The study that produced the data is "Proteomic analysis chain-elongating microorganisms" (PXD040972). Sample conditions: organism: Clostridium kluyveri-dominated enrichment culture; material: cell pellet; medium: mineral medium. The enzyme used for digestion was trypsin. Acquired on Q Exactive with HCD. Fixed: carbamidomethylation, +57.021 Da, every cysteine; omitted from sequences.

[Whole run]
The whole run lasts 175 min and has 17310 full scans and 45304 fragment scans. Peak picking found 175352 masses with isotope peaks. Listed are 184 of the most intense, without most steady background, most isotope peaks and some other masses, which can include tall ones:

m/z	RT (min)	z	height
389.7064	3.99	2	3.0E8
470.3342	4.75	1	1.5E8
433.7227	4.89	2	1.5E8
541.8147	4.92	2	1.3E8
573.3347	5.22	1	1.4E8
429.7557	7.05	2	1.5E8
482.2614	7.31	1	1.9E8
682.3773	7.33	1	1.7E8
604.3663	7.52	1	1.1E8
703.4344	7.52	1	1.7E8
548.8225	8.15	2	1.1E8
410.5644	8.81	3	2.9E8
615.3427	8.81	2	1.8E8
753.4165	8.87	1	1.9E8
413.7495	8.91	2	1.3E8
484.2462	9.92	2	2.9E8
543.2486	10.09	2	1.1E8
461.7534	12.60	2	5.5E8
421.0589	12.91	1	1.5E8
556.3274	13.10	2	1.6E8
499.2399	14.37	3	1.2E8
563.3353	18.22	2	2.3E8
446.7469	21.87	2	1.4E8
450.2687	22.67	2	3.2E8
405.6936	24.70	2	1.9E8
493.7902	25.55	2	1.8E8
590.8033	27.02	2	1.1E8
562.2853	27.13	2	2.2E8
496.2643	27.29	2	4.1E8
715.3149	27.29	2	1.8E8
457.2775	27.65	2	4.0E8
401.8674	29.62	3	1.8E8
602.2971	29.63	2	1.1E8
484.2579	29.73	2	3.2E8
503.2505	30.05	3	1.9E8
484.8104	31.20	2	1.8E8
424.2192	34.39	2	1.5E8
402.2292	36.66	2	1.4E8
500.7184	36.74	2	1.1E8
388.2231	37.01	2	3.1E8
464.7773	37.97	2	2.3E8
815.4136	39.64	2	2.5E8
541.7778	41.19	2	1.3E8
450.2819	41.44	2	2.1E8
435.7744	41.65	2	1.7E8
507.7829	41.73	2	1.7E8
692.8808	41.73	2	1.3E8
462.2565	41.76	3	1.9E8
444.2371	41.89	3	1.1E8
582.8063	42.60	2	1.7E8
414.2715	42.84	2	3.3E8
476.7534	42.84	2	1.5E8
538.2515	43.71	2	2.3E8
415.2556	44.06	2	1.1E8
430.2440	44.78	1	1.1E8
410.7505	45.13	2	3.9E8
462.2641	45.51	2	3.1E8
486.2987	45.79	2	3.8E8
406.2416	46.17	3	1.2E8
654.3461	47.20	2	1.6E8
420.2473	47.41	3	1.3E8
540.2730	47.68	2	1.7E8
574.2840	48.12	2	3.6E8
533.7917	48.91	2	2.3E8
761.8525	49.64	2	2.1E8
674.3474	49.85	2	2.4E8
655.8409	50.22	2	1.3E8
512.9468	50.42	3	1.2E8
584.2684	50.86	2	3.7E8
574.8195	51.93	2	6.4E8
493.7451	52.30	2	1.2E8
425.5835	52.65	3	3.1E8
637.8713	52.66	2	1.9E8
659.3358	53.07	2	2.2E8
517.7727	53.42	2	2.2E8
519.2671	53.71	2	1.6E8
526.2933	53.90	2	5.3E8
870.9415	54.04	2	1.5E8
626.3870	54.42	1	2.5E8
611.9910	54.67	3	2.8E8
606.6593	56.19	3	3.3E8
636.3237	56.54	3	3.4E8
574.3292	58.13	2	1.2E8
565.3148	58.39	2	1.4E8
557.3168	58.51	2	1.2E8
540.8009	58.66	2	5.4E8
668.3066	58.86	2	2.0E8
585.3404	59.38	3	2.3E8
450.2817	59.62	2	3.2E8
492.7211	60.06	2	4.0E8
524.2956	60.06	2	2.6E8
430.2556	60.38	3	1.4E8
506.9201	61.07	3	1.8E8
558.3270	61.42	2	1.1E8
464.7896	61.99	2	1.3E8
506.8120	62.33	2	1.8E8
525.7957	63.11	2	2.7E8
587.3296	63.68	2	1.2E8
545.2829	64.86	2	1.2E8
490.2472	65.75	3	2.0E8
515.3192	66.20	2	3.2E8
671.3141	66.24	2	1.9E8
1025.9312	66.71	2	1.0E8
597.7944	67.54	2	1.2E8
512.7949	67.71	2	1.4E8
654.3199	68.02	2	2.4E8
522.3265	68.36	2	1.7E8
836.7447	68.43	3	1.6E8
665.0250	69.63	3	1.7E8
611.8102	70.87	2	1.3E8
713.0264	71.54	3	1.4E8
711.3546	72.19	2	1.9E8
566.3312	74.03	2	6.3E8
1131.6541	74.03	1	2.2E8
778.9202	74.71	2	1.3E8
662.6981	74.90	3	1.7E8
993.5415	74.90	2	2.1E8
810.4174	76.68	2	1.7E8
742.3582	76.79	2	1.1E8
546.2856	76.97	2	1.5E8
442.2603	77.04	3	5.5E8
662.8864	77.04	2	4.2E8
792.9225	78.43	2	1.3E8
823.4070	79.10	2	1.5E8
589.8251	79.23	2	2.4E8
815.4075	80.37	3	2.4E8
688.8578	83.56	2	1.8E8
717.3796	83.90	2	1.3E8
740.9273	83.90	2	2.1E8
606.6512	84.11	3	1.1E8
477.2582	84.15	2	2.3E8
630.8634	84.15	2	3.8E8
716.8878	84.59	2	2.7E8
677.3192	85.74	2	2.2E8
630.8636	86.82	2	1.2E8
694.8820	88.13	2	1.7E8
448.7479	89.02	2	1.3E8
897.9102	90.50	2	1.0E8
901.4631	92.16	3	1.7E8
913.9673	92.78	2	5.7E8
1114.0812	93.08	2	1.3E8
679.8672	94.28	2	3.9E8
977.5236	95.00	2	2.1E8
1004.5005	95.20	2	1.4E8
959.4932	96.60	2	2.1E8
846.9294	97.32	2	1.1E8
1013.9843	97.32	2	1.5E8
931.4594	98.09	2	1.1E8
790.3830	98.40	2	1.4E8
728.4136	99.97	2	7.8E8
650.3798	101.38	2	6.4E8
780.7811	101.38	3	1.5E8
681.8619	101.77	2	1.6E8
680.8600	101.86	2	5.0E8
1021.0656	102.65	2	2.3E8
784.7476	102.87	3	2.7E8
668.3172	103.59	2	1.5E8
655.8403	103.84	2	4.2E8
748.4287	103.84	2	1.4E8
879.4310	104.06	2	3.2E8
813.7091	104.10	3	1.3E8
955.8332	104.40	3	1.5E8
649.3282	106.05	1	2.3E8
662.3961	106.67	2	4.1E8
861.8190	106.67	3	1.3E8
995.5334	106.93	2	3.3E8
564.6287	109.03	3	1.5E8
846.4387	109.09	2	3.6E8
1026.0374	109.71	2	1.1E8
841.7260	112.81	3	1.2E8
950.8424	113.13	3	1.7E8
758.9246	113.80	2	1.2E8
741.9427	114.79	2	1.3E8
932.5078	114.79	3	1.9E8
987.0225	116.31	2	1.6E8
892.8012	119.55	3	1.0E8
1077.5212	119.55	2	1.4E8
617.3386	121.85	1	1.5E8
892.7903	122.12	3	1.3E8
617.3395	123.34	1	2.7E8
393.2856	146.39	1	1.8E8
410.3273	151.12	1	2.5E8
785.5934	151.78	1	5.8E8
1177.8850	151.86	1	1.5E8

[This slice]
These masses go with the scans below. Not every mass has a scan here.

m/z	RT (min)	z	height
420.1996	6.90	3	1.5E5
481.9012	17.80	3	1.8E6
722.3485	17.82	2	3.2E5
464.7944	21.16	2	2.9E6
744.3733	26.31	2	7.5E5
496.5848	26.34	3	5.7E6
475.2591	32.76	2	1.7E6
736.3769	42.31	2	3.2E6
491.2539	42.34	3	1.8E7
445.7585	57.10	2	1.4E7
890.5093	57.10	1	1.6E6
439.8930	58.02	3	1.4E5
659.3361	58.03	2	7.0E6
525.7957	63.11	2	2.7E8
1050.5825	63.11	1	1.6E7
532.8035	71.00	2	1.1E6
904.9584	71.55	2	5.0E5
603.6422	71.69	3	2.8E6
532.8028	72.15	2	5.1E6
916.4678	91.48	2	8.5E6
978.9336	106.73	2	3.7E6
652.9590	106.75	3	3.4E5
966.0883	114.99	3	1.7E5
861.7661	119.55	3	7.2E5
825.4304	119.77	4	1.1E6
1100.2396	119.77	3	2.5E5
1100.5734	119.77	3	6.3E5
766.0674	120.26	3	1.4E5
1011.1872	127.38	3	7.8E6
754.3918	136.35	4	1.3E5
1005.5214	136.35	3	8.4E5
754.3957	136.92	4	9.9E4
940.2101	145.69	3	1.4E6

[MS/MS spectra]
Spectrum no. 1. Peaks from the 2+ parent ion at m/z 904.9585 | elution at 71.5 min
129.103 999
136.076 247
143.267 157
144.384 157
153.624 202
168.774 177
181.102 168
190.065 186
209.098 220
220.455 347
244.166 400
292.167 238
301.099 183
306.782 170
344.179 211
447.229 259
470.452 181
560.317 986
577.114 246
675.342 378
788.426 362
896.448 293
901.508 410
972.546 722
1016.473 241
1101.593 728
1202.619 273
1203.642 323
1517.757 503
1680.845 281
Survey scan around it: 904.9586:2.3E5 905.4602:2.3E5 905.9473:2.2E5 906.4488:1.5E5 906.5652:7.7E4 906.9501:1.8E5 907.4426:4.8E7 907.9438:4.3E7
Peptide: KYSNNTEALLDLSQGR
Estimated confidence: very high, 99%
Marked peaks:
y5: 560.317
y10: 1101.593
y9: 972.546
y14: 1517.757
y8: 901.508
y6: 675.342
y7: 788.426
prec-NH3 2+: 896.448
y15: 1680.845
y11: 1202.619
y4: 447.229
imm(Y): 136.076
b2: 292.167

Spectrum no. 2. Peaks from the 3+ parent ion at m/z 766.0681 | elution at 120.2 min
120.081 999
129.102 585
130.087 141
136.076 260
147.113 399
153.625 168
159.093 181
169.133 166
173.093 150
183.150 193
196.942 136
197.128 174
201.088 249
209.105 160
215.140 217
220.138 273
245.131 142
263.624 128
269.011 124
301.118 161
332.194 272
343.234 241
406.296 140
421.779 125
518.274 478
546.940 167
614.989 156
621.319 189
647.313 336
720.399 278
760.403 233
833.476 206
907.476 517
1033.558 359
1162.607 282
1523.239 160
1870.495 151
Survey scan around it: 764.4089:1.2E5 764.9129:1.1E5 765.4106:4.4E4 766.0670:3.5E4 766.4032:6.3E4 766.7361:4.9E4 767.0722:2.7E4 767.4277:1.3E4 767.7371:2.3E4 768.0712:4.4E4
Peptide: KYVTEVIAEEVQFLEWGQK
Estimated confidence: very high, 99%
Marked peaks:
imm(F): 120.081
y1-H2O: 129.102
y7: 907.476
y4: 518.274
y1: 147.113
b9: 1033.558
y5: 647.313
b10: 1162.607
b6: 720.399
y3: 332.194
imm(Y): 136.076
internal-AE: 201.088
y6: 760.403
b7: 833.476
b5: 621.319
imm(W): 159.093
internal-AE-CO: 173.093
y1-NH3: 130.087

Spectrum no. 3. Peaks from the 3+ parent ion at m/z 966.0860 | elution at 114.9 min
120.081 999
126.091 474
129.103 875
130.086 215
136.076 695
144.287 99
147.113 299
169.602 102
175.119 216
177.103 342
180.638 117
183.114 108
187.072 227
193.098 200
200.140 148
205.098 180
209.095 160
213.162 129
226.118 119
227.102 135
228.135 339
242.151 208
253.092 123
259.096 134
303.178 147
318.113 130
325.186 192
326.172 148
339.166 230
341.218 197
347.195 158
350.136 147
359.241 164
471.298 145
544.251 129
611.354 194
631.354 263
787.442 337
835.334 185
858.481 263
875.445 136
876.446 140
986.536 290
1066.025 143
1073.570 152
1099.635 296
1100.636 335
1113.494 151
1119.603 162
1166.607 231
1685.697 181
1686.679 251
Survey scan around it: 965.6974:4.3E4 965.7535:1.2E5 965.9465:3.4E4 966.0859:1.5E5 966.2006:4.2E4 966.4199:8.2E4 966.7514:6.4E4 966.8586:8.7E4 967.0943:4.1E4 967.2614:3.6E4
Peptide: no confident match

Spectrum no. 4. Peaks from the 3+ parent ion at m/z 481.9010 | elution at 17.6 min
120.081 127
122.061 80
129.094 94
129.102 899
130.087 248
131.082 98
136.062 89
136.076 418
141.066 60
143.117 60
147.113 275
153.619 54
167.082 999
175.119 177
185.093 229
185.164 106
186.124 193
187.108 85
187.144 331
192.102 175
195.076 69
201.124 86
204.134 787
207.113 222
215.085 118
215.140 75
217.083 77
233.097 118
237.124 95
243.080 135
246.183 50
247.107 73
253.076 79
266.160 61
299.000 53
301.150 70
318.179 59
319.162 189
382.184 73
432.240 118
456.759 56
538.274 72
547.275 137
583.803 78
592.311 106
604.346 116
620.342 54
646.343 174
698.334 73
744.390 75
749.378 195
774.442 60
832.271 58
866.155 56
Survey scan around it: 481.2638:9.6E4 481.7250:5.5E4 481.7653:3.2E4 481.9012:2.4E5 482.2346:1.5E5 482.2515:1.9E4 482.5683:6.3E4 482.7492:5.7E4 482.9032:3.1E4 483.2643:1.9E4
Peptide: EMGTNHKVN(deam)IDGK
Estimated confidence: very high, 98%
Marked peaks:
y1-H2O: 129.102
y2: 204.134
y1: 147.113
y1-NH3: 130.087
y2-H2O: 186.124
y3: 319.162
y6: 646.343
y5: 547.275
b2-H2O: 243.080
a2: 233.097
y11 2+: 592.311
y2-NH3: 187.108
y11-NH3 2+: 583.803
y3-H2O: 301.150
y7: 774.442

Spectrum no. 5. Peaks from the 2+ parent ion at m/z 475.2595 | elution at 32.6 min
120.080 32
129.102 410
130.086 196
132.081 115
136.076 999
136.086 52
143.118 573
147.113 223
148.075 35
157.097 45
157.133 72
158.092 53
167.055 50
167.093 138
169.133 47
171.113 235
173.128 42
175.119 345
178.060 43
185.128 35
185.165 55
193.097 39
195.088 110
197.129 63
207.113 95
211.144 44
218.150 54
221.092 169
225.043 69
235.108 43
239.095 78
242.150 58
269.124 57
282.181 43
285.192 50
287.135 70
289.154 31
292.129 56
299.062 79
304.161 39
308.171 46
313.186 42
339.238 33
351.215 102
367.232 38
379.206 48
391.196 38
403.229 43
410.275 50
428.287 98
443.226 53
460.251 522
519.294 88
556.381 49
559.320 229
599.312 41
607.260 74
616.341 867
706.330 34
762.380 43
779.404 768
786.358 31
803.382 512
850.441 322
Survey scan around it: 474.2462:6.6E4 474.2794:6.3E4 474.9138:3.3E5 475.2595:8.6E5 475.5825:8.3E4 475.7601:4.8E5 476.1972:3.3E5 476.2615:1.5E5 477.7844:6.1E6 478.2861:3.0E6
Peptide: VAYGVGVER
Estimated confidence: very high, 99%
Marked peaks:
imm(Y): 136.076
y6: 616.341
y7: 779.404
a2: 143.118
y4: 460.251
internal-GV-CO: 129.102
y1: 175.119
y8: 850.441
b2: 171.113
y5: 559.320
internal-YG: 221.092
internal-AY-CO: 207.113
y2-NH3: 287.135
internal-AYG: 292.129
y4-NH3: 443.226
y1-NH3: 158.092
internal-GV: 157.097
y7-NH3: 762.380
internal-AY: 235.108
y3: 403.229
internal-GVGV: 313.186
y6-NH3: 599.312
y2: 304.161
internal-YG-CO: 193.097
b4: 391.196

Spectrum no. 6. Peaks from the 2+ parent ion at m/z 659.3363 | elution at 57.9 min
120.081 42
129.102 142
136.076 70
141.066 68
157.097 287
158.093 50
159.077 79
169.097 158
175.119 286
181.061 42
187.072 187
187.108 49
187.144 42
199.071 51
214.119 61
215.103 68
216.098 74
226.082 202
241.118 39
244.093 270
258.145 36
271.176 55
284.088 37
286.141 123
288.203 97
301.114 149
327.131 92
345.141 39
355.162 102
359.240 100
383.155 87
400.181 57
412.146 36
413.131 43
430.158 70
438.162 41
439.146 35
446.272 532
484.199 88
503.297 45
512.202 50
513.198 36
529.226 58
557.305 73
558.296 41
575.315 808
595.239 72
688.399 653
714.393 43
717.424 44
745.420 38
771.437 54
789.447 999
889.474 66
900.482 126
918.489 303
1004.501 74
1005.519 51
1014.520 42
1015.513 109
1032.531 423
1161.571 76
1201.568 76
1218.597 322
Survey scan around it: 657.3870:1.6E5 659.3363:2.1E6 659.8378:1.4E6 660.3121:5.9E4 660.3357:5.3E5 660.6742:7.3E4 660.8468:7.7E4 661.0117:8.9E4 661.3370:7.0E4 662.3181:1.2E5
Peptide: VGENETIESALR
Estimated confidence: very high, 99%
Marked peaks:
y7: 789.447
y5: 575.315
y6: 688.399
y4: 446.272
y9: 1032.531
y11: 1218.597
y8: 918.489
b2: 157.097
y1: 175.119
internal-EN: 244.093
internal-EN-H2O: 226.082
internal-GE: 187.072
internal-GEN: 301.114
a2: 129.102
y8-H2O: 900.482
b3: 286.141
y9-NH3: 1015.513
y3: 359.240
y2: 288.203
internal-NET-H2O: 327.131
b4-NH3: 383.155
internal-SA: 159.077
y10: 1161.571
y11-NH3: 1201.568
internal-EN-CO: 216.098
y5-H2O: 557.305
internal-GENE: 430.158
internal-SA-H2O: 141.066
b5: 529.226
b4: 400.181
y2-NH3: 271.176
y7-H2O: 771.437
b5-NH3: 512.202
y1-NH3: 158.093
y9-H2O: 1014.520
internal-NET: 345.141
a3: 258.145

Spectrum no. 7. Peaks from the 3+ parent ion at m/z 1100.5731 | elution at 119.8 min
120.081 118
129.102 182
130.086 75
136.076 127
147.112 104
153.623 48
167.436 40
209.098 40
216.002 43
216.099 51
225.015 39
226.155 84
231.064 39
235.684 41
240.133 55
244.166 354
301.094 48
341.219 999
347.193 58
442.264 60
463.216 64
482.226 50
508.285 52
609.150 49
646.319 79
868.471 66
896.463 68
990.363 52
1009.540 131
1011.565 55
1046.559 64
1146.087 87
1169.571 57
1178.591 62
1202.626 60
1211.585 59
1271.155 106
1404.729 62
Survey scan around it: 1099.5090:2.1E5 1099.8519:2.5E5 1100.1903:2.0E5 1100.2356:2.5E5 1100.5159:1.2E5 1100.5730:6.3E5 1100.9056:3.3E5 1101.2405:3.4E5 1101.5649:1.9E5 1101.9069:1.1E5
Peptide: VLGDNFIHISDMDYIVESSRPILELTPPK via the M+1 peak
Estimated confidence: high, 90%
Marked peaks:
y3: 341.219
y2: 244.166
y1-H2O: 129.102
b9: 1009.540
imm(Y): 136.076
imm(F): 120.081
y1: 147.112
y2-H2O: 226.155
b6: 646.319
y1-NH3: 130.086
b8: 896.463
a8: 868.471
y4: 442.264
b11: 1211.585
b5-NH3: 482.226

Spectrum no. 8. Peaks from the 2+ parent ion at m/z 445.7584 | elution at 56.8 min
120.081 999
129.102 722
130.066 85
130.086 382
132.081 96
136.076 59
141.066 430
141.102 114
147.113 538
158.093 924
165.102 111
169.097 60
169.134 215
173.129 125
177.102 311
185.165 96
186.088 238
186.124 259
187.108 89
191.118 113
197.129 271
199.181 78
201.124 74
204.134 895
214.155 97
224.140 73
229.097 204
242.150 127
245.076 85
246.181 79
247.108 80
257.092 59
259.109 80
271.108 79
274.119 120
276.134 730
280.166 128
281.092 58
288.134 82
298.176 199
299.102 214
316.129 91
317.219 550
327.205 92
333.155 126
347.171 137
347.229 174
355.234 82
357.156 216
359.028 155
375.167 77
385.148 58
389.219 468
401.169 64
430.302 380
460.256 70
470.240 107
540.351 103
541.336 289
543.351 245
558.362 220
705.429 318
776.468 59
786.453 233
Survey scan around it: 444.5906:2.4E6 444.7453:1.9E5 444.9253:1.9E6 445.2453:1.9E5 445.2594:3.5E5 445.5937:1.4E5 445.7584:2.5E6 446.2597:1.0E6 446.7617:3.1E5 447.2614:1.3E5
Peptide: NAFQLIGK
Estimated confidence: very high, 99%
Marked peaks:
imm(F): 120.081
a2: 158.093
y2: 204.134
internal-FQ: 276.134
y1-H2O: 129.102
y3: 317.219
y1: 147.113
internal-FQL: 389.219
y1-NH3: 130.086
y4: 430.302
y6: 705.429
y5-NH3: 541.336
y2-H2O: 186.124
b2: 186.088
y5: 558.362
internal-AFQ: 347.171
internal-QL: 242.150
b3: 333.155
internal-QL-CO: 214.155
b3-NH3: 316.129
y2-NH3: 187.108
internal-QLI: 355.234
internal-AFQL: 460.256
y7: 776.468

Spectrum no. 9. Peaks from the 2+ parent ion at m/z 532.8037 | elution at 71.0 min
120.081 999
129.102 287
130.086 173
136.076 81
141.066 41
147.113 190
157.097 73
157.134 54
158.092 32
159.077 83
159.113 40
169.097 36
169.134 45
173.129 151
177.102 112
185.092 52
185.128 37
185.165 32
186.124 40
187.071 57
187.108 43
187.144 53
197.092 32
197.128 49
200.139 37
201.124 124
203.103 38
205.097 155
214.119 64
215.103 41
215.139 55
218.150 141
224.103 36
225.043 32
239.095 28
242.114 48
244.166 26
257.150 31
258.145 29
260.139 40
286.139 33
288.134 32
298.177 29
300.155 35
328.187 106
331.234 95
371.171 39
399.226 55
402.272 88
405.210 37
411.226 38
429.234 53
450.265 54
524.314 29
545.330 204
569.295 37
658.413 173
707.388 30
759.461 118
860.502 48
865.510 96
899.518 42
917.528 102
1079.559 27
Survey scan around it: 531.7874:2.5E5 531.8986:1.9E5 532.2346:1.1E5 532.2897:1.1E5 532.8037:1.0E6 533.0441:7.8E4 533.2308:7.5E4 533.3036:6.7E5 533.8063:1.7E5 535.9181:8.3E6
Peptide: FGTTIE(me)ALAK
Estimated confidence: high, 90%
Marked peaks:
imm(F): 120.081
y1-H2O: 129.102
y5: 545.330
y1: 147.113
y1-NH3: 130.086
y6: 658.413
b2: 205.097
y2: 218.150
y2-NH3: 201.124
y7: 759.461
a2: 177.102
internal-IE(me)A: 328.187
y9: 917.528
y3: 331.234
y4: 402.272
internal-GT: 159.077
internal-TI: 215.139
internal-E(me)ALA: 399.226
y9-H2O 2+: 450.265
internal-AL-CO: 157.134
internal-TI-CO: 187.144
internal-TIE(me)A: 429.234
internal-TT-H2O: 185.092
internal-TI-H2O: 197.128
y8: 860.502
internal-E(me)A-CO: 187.108
y9-H2O: 899.518
internal-GT-H2O: 141.066
internal-E(me)A: 215.103
internal-TT: 203.103
internal-AL: 185.128
y2-H2O: 200.139
internal-E(me)A-H2O: 197.092
b3-H2O: 288.134
internal-IE(me): 257.150

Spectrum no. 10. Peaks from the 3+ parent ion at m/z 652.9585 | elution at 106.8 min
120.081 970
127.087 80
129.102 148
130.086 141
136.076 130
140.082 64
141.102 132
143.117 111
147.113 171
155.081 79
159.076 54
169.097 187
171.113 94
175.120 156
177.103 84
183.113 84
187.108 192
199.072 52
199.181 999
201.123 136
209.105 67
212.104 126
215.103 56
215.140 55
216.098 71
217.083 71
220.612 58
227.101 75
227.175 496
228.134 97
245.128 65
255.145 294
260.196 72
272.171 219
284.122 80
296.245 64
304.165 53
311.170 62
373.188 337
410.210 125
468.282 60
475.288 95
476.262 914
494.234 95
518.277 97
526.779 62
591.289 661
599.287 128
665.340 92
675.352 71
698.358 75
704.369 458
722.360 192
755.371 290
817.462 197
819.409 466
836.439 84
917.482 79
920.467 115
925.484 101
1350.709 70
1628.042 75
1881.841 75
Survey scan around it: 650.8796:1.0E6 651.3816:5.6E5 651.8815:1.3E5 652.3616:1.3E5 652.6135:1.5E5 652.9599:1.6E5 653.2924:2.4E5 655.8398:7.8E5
Peptide: LSEDDCESGFLLDGFPR
Estimated confidence: high, 90%
Marked peaks:
imm(F): 120.081
y4: 476.262
y5: 591.289
y6: 704.369
y2-NH3: 255.145
y2: 272.171
y7: 817.462
y1: 175.120
b2: 201.123
b2-H2O: 183.113

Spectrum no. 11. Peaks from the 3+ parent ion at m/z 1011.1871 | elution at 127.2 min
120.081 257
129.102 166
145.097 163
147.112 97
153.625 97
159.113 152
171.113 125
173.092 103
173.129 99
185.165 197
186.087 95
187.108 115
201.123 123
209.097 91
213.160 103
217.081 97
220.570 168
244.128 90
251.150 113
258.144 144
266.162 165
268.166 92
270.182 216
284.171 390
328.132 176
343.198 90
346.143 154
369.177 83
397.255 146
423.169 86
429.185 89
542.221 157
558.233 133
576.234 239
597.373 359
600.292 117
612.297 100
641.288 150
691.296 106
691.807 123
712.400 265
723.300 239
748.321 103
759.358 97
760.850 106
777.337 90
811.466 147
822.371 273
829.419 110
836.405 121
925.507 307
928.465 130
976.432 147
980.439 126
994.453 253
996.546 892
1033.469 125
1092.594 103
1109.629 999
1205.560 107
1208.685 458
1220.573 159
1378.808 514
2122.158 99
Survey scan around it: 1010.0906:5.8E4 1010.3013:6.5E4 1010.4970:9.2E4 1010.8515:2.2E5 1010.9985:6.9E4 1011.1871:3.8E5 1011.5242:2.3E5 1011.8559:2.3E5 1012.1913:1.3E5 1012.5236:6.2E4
Peptide: TAPTM(ox)TEFVGTAGGDTVGLVIANVDSLLHK via the M+1 peak
Estimated confidence: high, 85%
Marked peaks:
y10: 1109.629
y9: 996.546
y13: 1378.808
y11: 1208.685
y2: 284.171
y5: 597.373
y8: 925.507
y6: 712.400
imm(F): 120.081
b9: 994.453
internal-PTM(ox)TEF: 723.300
internal-PTM(ox)TE: 576.234
internal-VGL: 270.182
internal-LV-CO: 185.165
internal-PTM(ox)-H2O: 328.132
y1-H2O: 129.102
y2-H2O: 266.162
a2: 145.097
internal-PTM(ox): 346.143
y7: 811.466
b9-H2O: 976.432
y3: 397.255
internal-VGT: 258.144
internal-GL: 171.113
b10-H2O: 1033.469
internal-TV: 201.123
internal-LH: 251.150
b12-H2O: 1205.560
internal-LV: 213.160
y10-NH3: 1092.594
b2: 173.092
b7: 748.321
internal-TV-CO: 173.129
y1: 147.112
internal-DT: 217.081
internal-AN: 186.087

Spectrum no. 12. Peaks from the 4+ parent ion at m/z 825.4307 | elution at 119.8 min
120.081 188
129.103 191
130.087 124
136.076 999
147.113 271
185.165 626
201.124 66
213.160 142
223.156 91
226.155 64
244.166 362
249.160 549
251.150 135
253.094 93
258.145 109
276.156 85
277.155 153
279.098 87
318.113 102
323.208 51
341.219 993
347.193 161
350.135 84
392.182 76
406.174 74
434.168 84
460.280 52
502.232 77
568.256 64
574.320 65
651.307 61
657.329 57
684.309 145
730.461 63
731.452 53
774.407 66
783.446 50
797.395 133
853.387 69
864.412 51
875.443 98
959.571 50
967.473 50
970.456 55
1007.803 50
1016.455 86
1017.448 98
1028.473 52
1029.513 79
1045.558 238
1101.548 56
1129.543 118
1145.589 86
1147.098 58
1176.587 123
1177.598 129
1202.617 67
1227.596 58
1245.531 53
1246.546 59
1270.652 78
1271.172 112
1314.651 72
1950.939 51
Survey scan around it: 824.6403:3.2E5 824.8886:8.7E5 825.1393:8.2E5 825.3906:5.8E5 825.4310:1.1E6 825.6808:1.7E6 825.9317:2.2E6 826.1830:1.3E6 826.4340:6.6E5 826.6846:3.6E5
Peptide: VLGDNFIHISDMDYIVESSRPILELTPPK
Estimated confidence: high, 90%
Marked peaks:
imm(Y): 136.076
y3: 341.219
a2: 185.165
internal-YI-CO: 249.160
y2: 244.166
y1: 147.113
y1-H2O: 129.103
imm(F): 120.081
internal-YI: 277.155
b2: 213.160
internal-IH: 251.150
y1-NH3: 130.087
internal-IH-CO: 223.156
internal-DY: 279.098
y20 2+: 1145.589
internal-GDNF: 434.168
y27 3+: 1029.513
y22 2+: 1270.652
internal-DYI: 392.182
internal-IS: 201.124
y2-H2O: 226.155
y3-H2O: 323.208
y14 2+: 783.446

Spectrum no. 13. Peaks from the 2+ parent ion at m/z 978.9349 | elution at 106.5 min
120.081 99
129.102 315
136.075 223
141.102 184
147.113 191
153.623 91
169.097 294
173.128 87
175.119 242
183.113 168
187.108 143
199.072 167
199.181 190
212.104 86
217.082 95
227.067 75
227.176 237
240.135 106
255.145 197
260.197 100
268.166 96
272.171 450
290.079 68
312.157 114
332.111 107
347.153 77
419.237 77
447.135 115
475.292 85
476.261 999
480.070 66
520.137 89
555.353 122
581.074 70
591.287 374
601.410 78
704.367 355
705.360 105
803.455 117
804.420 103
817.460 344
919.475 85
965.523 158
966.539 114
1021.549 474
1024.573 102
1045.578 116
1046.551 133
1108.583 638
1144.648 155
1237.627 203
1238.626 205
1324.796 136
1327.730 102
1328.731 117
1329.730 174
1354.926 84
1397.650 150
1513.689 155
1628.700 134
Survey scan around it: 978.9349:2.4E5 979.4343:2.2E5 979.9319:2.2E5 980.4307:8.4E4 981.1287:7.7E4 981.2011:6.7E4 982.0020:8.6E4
Same neutral mass as scan 10, at another charge and at about the same time. Recurring here: scan 10's y1, y2, y4, y5, y6 and y7.
Peptide: LSEDDCESGFLLDGFPR
Estimated confidence: very high, 99%
Marked peaks:
y4: 476.261
y10: 1108.583
y9: 1021.549
y2: 272.171
y5: 591.287
y6: 704.367
y7: 817.460
y1: 175.119
internal-LL: 227.176
y11 iso1: 1238.626
y11: 1237.627
y2-NH3: 255.145
internal-LL-CO: 199.181
b2-H2O: 183.113
internal-SE-H2O: 199.072
y12: 1397.650
internal-SEDD: 447.135
b3-H2O: 312.157
internal-SED: 332.111
imm(F): 120.081
internal-SE: 217.082
internal-EDDC: 520.137
a2: 173.128
y3: 419.237
internal-CE: 290.079

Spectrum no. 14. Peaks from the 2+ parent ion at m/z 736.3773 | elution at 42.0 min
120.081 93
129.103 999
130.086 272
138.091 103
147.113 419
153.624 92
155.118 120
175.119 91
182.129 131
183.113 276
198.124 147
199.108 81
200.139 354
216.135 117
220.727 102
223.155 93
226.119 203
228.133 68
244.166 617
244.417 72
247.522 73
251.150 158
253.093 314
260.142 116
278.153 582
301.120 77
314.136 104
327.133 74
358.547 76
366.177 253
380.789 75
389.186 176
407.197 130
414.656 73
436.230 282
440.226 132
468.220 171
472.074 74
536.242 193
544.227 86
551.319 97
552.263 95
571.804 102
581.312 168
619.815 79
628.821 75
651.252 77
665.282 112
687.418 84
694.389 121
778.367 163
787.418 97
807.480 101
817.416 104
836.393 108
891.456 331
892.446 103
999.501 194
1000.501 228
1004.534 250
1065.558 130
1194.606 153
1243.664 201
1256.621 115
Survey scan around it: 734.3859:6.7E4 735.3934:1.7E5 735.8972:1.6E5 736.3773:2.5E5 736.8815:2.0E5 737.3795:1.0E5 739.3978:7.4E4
Peptide: SKDHLLLEEEMK
Estimated confidence: very high, 99%
Marked peaks:
y1-H2O: 129.103
y2: 278.153
y1: 147.113
y7: 891.456
y1-NH3: 130.086
internal-DHL: 366.177
y8: 1004.534
y4: 536.242
y3-H2O: 389.186
b4: 468.220
b5: 581.312
y6: 778.367
b10: 1194.606
b2-H2O: 198.124
a4: 440.226
y3: 407.197
b9: 1065.558
b6: 694.389
b2: 216.135
y2-H2O: 260.142
y10: 1256.621
y5: 665.282
b3-NH3: 314.136
b7: 807.480
b2-NH3: 199.108
y10-H2O 2+: 619.815
y10 2+: 628.821

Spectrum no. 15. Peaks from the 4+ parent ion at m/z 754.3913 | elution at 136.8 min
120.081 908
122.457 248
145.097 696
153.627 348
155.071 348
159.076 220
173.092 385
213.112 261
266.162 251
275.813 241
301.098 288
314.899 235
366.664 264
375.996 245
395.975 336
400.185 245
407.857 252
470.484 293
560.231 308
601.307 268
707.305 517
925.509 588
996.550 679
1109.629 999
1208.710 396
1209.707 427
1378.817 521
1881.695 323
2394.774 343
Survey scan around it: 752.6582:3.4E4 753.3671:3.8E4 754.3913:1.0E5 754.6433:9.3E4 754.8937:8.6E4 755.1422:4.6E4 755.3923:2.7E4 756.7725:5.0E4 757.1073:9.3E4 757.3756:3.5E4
Peptide: TAPTMTEFVGTAGGDTVGLVIANVDSLLHK
Estimated confidence: low, 60%
Marked peaks:
y10: 1109.629
imm(F): 120.081
a2: 145.097
y9: 996.550
y8: 925.509
y13: 1378.817
internal-PTMTEF: 707.305
y11 iso1: 1209.707
y11: 1208.710
b2: 173.092
y2-H2O: 266.162
internal-ANVD: 400.185
internal-GT: 159.076

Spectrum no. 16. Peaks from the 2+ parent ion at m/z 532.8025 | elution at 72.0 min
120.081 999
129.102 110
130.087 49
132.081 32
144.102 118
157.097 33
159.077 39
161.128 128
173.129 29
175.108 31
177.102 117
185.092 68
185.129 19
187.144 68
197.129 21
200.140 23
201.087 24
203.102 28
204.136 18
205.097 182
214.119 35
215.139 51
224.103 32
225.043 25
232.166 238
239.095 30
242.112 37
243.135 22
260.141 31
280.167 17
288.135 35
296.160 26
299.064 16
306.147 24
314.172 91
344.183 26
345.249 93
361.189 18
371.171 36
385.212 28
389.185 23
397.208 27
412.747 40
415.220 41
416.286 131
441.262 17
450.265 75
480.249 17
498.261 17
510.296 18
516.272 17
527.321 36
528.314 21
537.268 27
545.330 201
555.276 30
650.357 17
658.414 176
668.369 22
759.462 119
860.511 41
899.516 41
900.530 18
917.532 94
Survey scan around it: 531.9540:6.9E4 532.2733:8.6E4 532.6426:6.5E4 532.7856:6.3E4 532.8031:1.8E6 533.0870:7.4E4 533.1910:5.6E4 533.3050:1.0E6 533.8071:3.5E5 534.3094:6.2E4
Peptide: unknown

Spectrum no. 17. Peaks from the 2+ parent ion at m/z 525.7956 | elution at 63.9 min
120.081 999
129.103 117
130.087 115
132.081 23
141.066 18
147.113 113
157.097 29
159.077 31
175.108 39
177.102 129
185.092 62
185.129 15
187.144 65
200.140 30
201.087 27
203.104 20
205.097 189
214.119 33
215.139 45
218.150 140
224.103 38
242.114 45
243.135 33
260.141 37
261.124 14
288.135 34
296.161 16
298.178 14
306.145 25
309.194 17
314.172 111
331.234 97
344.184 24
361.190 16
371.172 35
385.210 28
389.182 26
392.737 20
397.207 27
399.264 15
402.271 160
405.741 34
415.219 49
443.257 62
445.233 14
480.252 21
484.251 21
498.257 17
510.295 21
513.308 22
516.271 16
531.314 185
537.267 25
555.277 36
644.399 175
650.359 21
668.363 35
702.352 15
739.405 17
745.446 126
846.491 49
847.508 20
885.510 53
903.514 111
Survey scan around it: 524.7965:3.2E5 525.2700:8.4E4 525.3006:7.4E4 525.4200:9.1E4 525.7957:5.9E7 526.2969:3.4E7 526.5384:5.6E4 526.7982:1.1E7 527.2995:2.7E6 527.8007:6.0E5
Against scan 9, the neutral mass is about 14.02 Da lighter. The peaks in common include scan 9's b2, y1, y2, y3 and y4. Moved by the same mass: that scan's y5 to 531.314, y6 to 644.399, y7 to 745.446, y8 to 846.491, y9 to 903.514.
Peptide: FGTTIEALAK
Estimated confidence: very high, 99%
Marked peaks:
imm(F): 120.081
b2: 205.097
y5: 531.314
y6: 644.399
y4: 402.271
y2: 218.150
a2: 177.102
y7: 745.446
y1-H2O: 129.103
y1-NH3: 130.087
y1: 147.113
y9: 903.514
internal-IEA: 314.172
y3: 331.234
internal-TI-CO: 187.144
y9-H2O 2+: 443.257
internal-TT-H2O: 185.092
y9-H2O: 885.510
internal-TIEA: 415.219
y8: 846.491
internal-TI: 215.139
internal-TT-CO: 175.108
b3-H2O: 288.135
internal-IE: 243.135
internal-GT: 159.077
y2-H2O: 200.140
internal-EALA: 385.210
internal-EA: 201.087
b4-H2O: 389.182
b3: 306.145
internal-TIE: 344.184
y5-H2O: 513.308
internal-TT: 203.104
internal-GT-H2O: 141.066
internal-IEA-H2O: 296.161
internal-AL: 185.129
b7-H2O: 702.352

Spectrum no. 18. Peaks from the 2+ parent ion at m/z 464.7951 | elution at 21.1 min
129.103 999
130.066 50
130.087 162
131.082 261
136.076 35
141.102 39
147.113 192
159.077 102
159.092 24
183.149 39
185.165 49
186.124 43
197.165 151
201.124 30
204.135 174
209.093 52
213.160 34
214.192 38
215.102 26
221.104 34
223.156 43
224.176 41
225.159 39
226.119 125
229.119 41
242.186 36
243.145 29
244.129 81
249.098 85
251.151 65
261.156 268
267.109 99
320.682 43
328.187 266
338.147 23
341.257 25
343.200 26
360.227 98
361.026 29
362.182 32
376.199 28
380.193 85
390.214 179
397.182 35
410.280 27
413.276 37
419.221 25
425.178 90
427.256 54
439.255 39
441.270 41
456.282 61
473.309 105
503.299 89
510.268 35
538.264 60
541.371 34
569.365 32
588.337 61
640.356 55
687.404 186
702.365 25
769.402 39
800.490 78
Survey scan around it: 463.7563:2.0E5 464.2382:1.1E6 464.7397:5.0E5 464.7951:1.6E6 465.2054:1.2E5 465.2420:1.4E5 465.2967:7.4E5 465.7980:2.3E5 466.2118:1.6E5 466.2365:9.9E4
Peptide: KIVDIVNK
Estimated confidence: very high, 99%
Marked peaks:
y1-H2O: 129.103
y2: 261.156
internal-IVD: 328.187
y1: 147.113
y6: 687.404
y1-NH3: 130.087
y4: 473.309
y3: 360.227
y2-NH3: 244.129
y7: 800.490
y5: 588.337
b4: 456.282
internal-VDIV: 427.256
internal-IVDI: 441.270
b2-H2O: 224.176
b4-NH3: 439.255
b2-NH3: 225.159
a2: 214.192
b2: 242.186
a5: 541.371
b5: 569.365
y2-H2O: 243.145
y3-NH3: 343.200
b3: 341.257

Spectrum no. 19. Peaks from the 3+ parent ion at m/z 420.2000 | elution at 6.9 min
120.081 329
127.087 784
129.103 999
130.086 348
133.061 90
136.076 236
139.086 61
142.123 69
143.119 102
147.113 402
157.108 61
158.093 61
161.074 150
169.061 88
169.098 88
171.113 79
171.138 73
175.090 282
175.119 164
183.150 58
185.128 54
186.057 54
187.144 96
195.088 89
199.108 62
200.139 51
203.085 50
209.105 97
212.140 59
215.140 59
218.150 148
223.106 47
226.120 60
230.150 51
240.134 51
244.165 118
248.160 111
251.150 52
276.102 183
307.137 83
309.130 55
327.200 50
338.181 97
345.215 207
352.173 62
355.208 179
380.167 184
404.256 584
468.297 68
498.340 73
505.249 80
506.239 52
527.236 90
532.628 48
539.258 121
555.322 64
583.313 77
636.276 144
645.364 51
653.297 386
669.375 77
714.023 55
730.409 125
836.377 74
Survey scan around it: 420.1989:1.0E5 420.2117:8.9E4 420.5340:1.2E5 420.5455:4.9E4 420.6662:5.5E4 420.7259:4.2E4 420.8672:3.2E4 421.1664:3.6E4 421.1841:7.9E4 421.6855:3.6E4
Peptide: AMEGSNNSIHAK
Estimated confidence: high, 95%
Marked peaks:
y1-H2O: 129.103
y1: 147.113
y1-NH3: 130.086
a2: 175.090
y3: 355.208
y2: 218.150
y3-NH3: 338.181
y6: 669.375
y4: 468.297
y5: 555.322
y2-H2O: 200.139
b2: 203.085

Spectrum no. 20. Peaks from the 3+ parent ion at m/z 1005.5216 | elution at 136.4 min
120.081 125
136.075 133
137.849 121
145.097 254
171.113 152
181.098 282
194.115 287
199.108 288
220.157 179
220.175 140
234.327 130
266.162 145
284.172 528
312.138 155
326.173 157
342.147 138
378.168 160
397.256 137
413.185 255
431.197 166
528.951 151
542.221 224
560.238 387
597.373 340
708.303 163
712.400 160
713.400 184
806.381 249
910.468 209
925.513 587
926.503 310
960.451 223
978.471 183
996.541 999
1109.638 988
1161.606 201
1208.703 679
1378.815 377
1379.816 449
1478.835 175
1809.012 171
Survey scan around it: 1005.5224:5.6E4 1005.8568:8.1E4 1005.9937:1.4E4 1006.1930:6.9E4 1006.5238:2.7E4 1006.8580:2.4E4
Peptide: TAPTMTEFVGTAGGDTVGLVIANVDSLLHK
Estimated confidence: high, 90%
Marked peaks:
y9: 996.541
y10: 1109.638
y11: 1208.703
y8: 925.513
y2: 284.172
y13 iso1: 1379.816
internal-PTMTE: 560.238
y13: 1378.815
y5: 597.373
internal-PT: 199.108
internal-PT-H2O: 181.098
a2: 145.097
b9-H2O: 960.451
b9: 978.471
internal-PTMT: 431.197
internal-TEF: 378.168
y6: 712.400
internal-GL: 171.113
y2-H2O: 266.162
y3: 397.256
imm(F): 120.081

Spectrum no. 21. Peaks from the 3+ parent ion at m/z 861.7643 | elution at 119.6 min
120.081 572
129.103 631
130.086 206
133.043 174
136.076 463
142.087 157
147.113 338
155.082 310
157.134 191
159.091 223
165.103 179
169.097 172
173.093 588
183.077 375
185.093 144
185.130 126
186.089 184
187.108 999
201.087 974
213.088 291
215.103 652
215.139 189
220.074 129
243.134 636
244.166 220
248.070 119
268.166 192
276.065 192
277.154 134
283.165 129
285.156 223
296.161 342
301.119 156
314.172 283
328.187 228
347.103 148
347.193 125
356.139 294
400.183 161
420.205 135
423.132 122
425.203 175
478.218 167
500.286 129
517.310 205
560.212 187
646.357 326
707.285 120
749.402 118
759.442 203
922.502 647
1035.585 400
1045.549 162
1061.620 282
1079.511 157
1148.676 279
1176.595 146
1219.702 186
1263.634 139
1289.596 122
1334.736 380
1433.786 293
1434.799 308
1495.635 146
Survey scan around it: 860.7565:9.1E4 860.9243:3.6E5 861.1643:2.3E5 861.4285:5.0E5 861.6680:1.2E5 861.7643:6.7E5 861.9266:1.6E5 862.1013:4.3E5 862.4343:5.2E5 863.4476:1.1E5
Peptide: EALEFCDANVVDALIYIEQNKK via the M+1 peak
Estimated confidence: high, 95%
Marked peaks:
internal-VD-CO: 187.108
b2: 201.087
internal-VD: 215.103
y7: 922.502
internal-LE: 243.134
y1-H2O: 129.103
a2: 173.093
imm(F): 120.081
imm(Y): 136.076
y8: 1035.585
y11: 1334.736
b2-H2O: 183.077
b3-H2O: 296.161
y1: 147.113
y5: 646.357
y12 iso1: 1434.799
y12: 1433.786
b3: 314.172
y9: 1148.676
internal-ANV: 285.156
y1-NH3: 130.086
y4: 517.310
y6: 759.442
internal-CD: 276.065
internal-AL-CO: 157.134
internal-LE-CO: 215.139
y10: 1219.702
internal-AN: 186.089
b4-H2O: 425.203
imm(C(cam)): 133.043
internal-DANV: 400.183
internal-CDA: 347.103
internal-IY: 277.154
y4-NH3: 500.286
internal-AL: 185.130
internal-FCD: 423.132
internal-CD-CO: 248.070

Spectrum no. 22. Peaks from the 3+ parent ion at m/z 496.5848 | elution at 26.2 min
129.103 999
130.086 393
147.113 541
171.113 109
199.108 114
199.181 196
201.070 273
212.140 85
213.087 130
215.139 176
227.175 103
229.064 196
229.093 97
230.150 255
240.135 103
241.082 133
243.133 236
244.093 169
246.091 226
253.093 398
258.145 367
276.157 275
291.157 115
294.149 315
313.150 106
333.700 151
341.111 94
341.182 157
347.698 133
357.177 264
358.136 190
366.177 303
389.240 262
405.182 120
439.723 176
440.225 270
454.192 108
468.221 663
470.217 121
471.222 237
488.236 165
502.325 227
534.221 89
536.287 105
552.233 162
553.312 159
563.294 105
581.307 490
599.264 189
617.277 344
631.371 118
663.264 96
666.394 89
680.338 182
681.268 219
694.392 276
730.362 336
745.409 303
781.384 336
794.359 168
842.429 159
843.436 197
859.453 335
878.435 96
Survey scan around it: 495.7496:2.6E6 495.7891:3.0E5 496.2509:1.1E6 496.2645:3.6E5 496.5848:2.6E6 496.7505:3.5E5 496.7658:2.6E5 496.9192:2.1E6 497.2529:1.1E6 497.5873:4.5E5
Compared with scan 14, this peptide measures about 15.99 Da heavier. The peaks in common include scan 14's b4, b5, b6 and y1. Shifted by that mass: that scan's y2 to 294.149, y4 to 552.233, y5 to 681.268, y6 to 794.359.
Peptide: SKDHLLLEEEM(ox)K
Estimated confidence: very high, 99%
Marked peaks:
y1-H2O: 129.103
b4: 468.221
y1: 147.113
b5: 581.307
y1-NH3: 130.086
y5-CH4SO: 617.277
y6-CH4SO: 730.362
y2: 294.149
internal-DHL: 366.177
b6: 694.392
a4: 440.225
y2-CH4SO: 230.150
y5: 681.268
y6: 794.359
y4-CH4SO: 488.236
y4: 552.233
a5: 553.312
b6 2+: 347.698
y3-H2O: 405.182
b5 2+: 291.157
b2-NH3: 199.108
b3-H2O: 313.150
b5-H2O: 563.294
y5-H2O: 663.264
a6: 666.394
y4-H2O: 534.221

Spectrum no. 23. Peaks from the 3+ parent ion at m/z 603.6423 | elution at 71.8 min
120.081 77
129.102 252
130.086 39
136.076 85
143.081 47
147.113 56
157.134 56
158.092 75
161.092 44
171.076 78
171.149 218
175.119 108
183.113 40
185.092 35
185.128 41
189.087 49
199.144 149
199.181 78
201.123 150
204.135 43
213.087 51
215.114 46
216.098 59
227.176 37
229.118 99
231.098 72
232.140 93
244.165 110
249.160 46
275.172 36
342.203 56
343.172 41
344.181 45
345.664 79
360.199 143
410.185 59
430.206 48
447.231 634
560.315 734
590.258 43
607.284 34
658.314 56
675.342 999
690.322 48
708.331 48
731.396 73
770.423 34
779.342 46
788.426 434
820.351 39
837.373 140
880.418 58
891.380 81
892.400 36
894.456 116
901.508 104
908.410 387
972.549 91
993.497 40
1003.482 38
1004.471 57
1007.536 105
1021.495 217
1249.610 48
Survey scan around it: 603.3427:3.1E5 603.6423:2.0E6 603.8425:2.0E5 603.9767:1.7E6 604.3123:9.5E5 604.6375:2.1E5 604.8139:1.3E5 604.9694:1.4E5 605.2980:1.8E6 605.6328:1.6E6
Same neutral mass as scan 1, at another charge and at about the same time. Shared peaks include scan 1's y4, y5, y6, y7, y8 and y9.
Peptide: KYSNNTEALLDLSQGR
Estimated confidence: very high, 99%
Marked peaks:
y6: 675.342
y5: 560.315
y4: 447.231
y7: 788.426
b8: 908.410
b9: 1021.495
internal-LS: 201.123
y3: 360.199
b7: 837.373
y1: 175.119
y8: 901.508
internal-LD: 229.118
y2: 232.140
y9: 972.549
imm(Y): 136.076
b8-NH3: 891.380
b6-H2O 2+: 345.664
internal-LL-CO: 199.181
y1-NH3: 158.092
internal-TE: 231.098
b7-H2O 2+: 410.185
internal-NT: 216.098
a8: 880.418
b9-NH3: 1004.471
internal-AL-CO: 157.134
y6-NH3: 658.314
internal-LLD: 342.203
internal-TE-H2O: 213.087
b6: 708.331
b6-H2O: 690.322
y4-NH3: 430.206
b11: 1249.610
y2-NH3: 215.114
b5-NH3: 590.258
y3-NH3: 343.172
internal-AL: 185.128
internal-LS-H2O: 183.113
a9: 993.497
b7-NH3: 820.351
b9-H2O: 1003.482
internal-LL: 227.176
b5: 607.284

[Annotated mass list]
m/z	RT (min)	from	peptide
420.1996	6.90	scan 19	AMEGSNNSIHAK
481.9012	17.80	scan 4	EMGTNHKVN(deam)IDGK
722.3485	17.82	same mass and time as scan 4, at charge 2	EMGTNHKVN(deam)IDGK
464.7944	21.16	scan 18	KIVDIVNK
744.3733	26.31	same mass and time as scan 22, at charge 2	SKDHLLLEEEM(ox)K
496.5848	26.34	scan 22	SKDHLLLEEEM(ox)K
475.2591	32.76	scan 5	VAYGVGVER
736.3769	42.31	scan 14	SKDHLLLEEEMK
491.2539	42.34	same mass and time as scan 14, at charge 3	SKDHLLLEEEMK
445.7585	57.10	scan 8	NAFQLIGK
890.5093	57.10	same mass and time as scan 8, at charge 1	NAFQLIGK
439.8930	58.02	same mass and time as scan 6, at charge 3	VGENETIESALR
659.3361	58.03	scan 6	VGENETIESALR
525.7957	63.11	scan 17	FGTTIEALAK
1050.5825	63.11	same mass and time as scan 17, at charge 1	FGTTIEALAK
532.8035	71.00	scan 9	FGTTIE(me)ALAK
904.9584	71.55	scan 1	KYSNNTEALLDLSQGR
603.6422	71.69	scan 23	KYSNNTEALLDLSQGR
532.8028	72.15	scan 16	not assigned
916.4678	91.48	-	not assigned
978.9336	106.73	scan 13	LSEDDCESGFLLDGFPR
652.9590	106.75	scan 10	LSEDDCESGFLLDGFPR
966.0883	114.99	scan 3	not assigned
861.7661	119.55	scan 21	EALEFCDANVVDALIYIEQNKK via the M+1 peak
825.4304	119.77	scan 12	VLGDNFIHISDMDYIVESSRPILELTPPK
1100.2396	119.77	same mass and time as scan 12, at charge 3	VLGDNFIHISDMDYIVESSRPILELTPPK
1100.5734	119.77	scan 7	VLGDNFIHISDMDYIVESSRPILELTPPK via the M+1 peak
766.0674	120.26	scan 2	KYVTEVIAEEVQFLEWGQK
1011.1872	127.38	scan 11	TAPTM(ox)TEFVGTAGGDTVGLVIANVDSLLHK via the M+1 peak
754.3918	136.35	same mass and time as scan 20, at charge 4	TAPTMTEFVGTAGGDTVGLVIANVDSLLHK
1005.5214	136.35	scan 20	TAPTMTEFVGTAGGDTVGLVIANVDSLLHK
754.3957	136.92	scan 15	TAPTMTEFVGTAGGDTVGLVIANVDSLLHK (uncertain)
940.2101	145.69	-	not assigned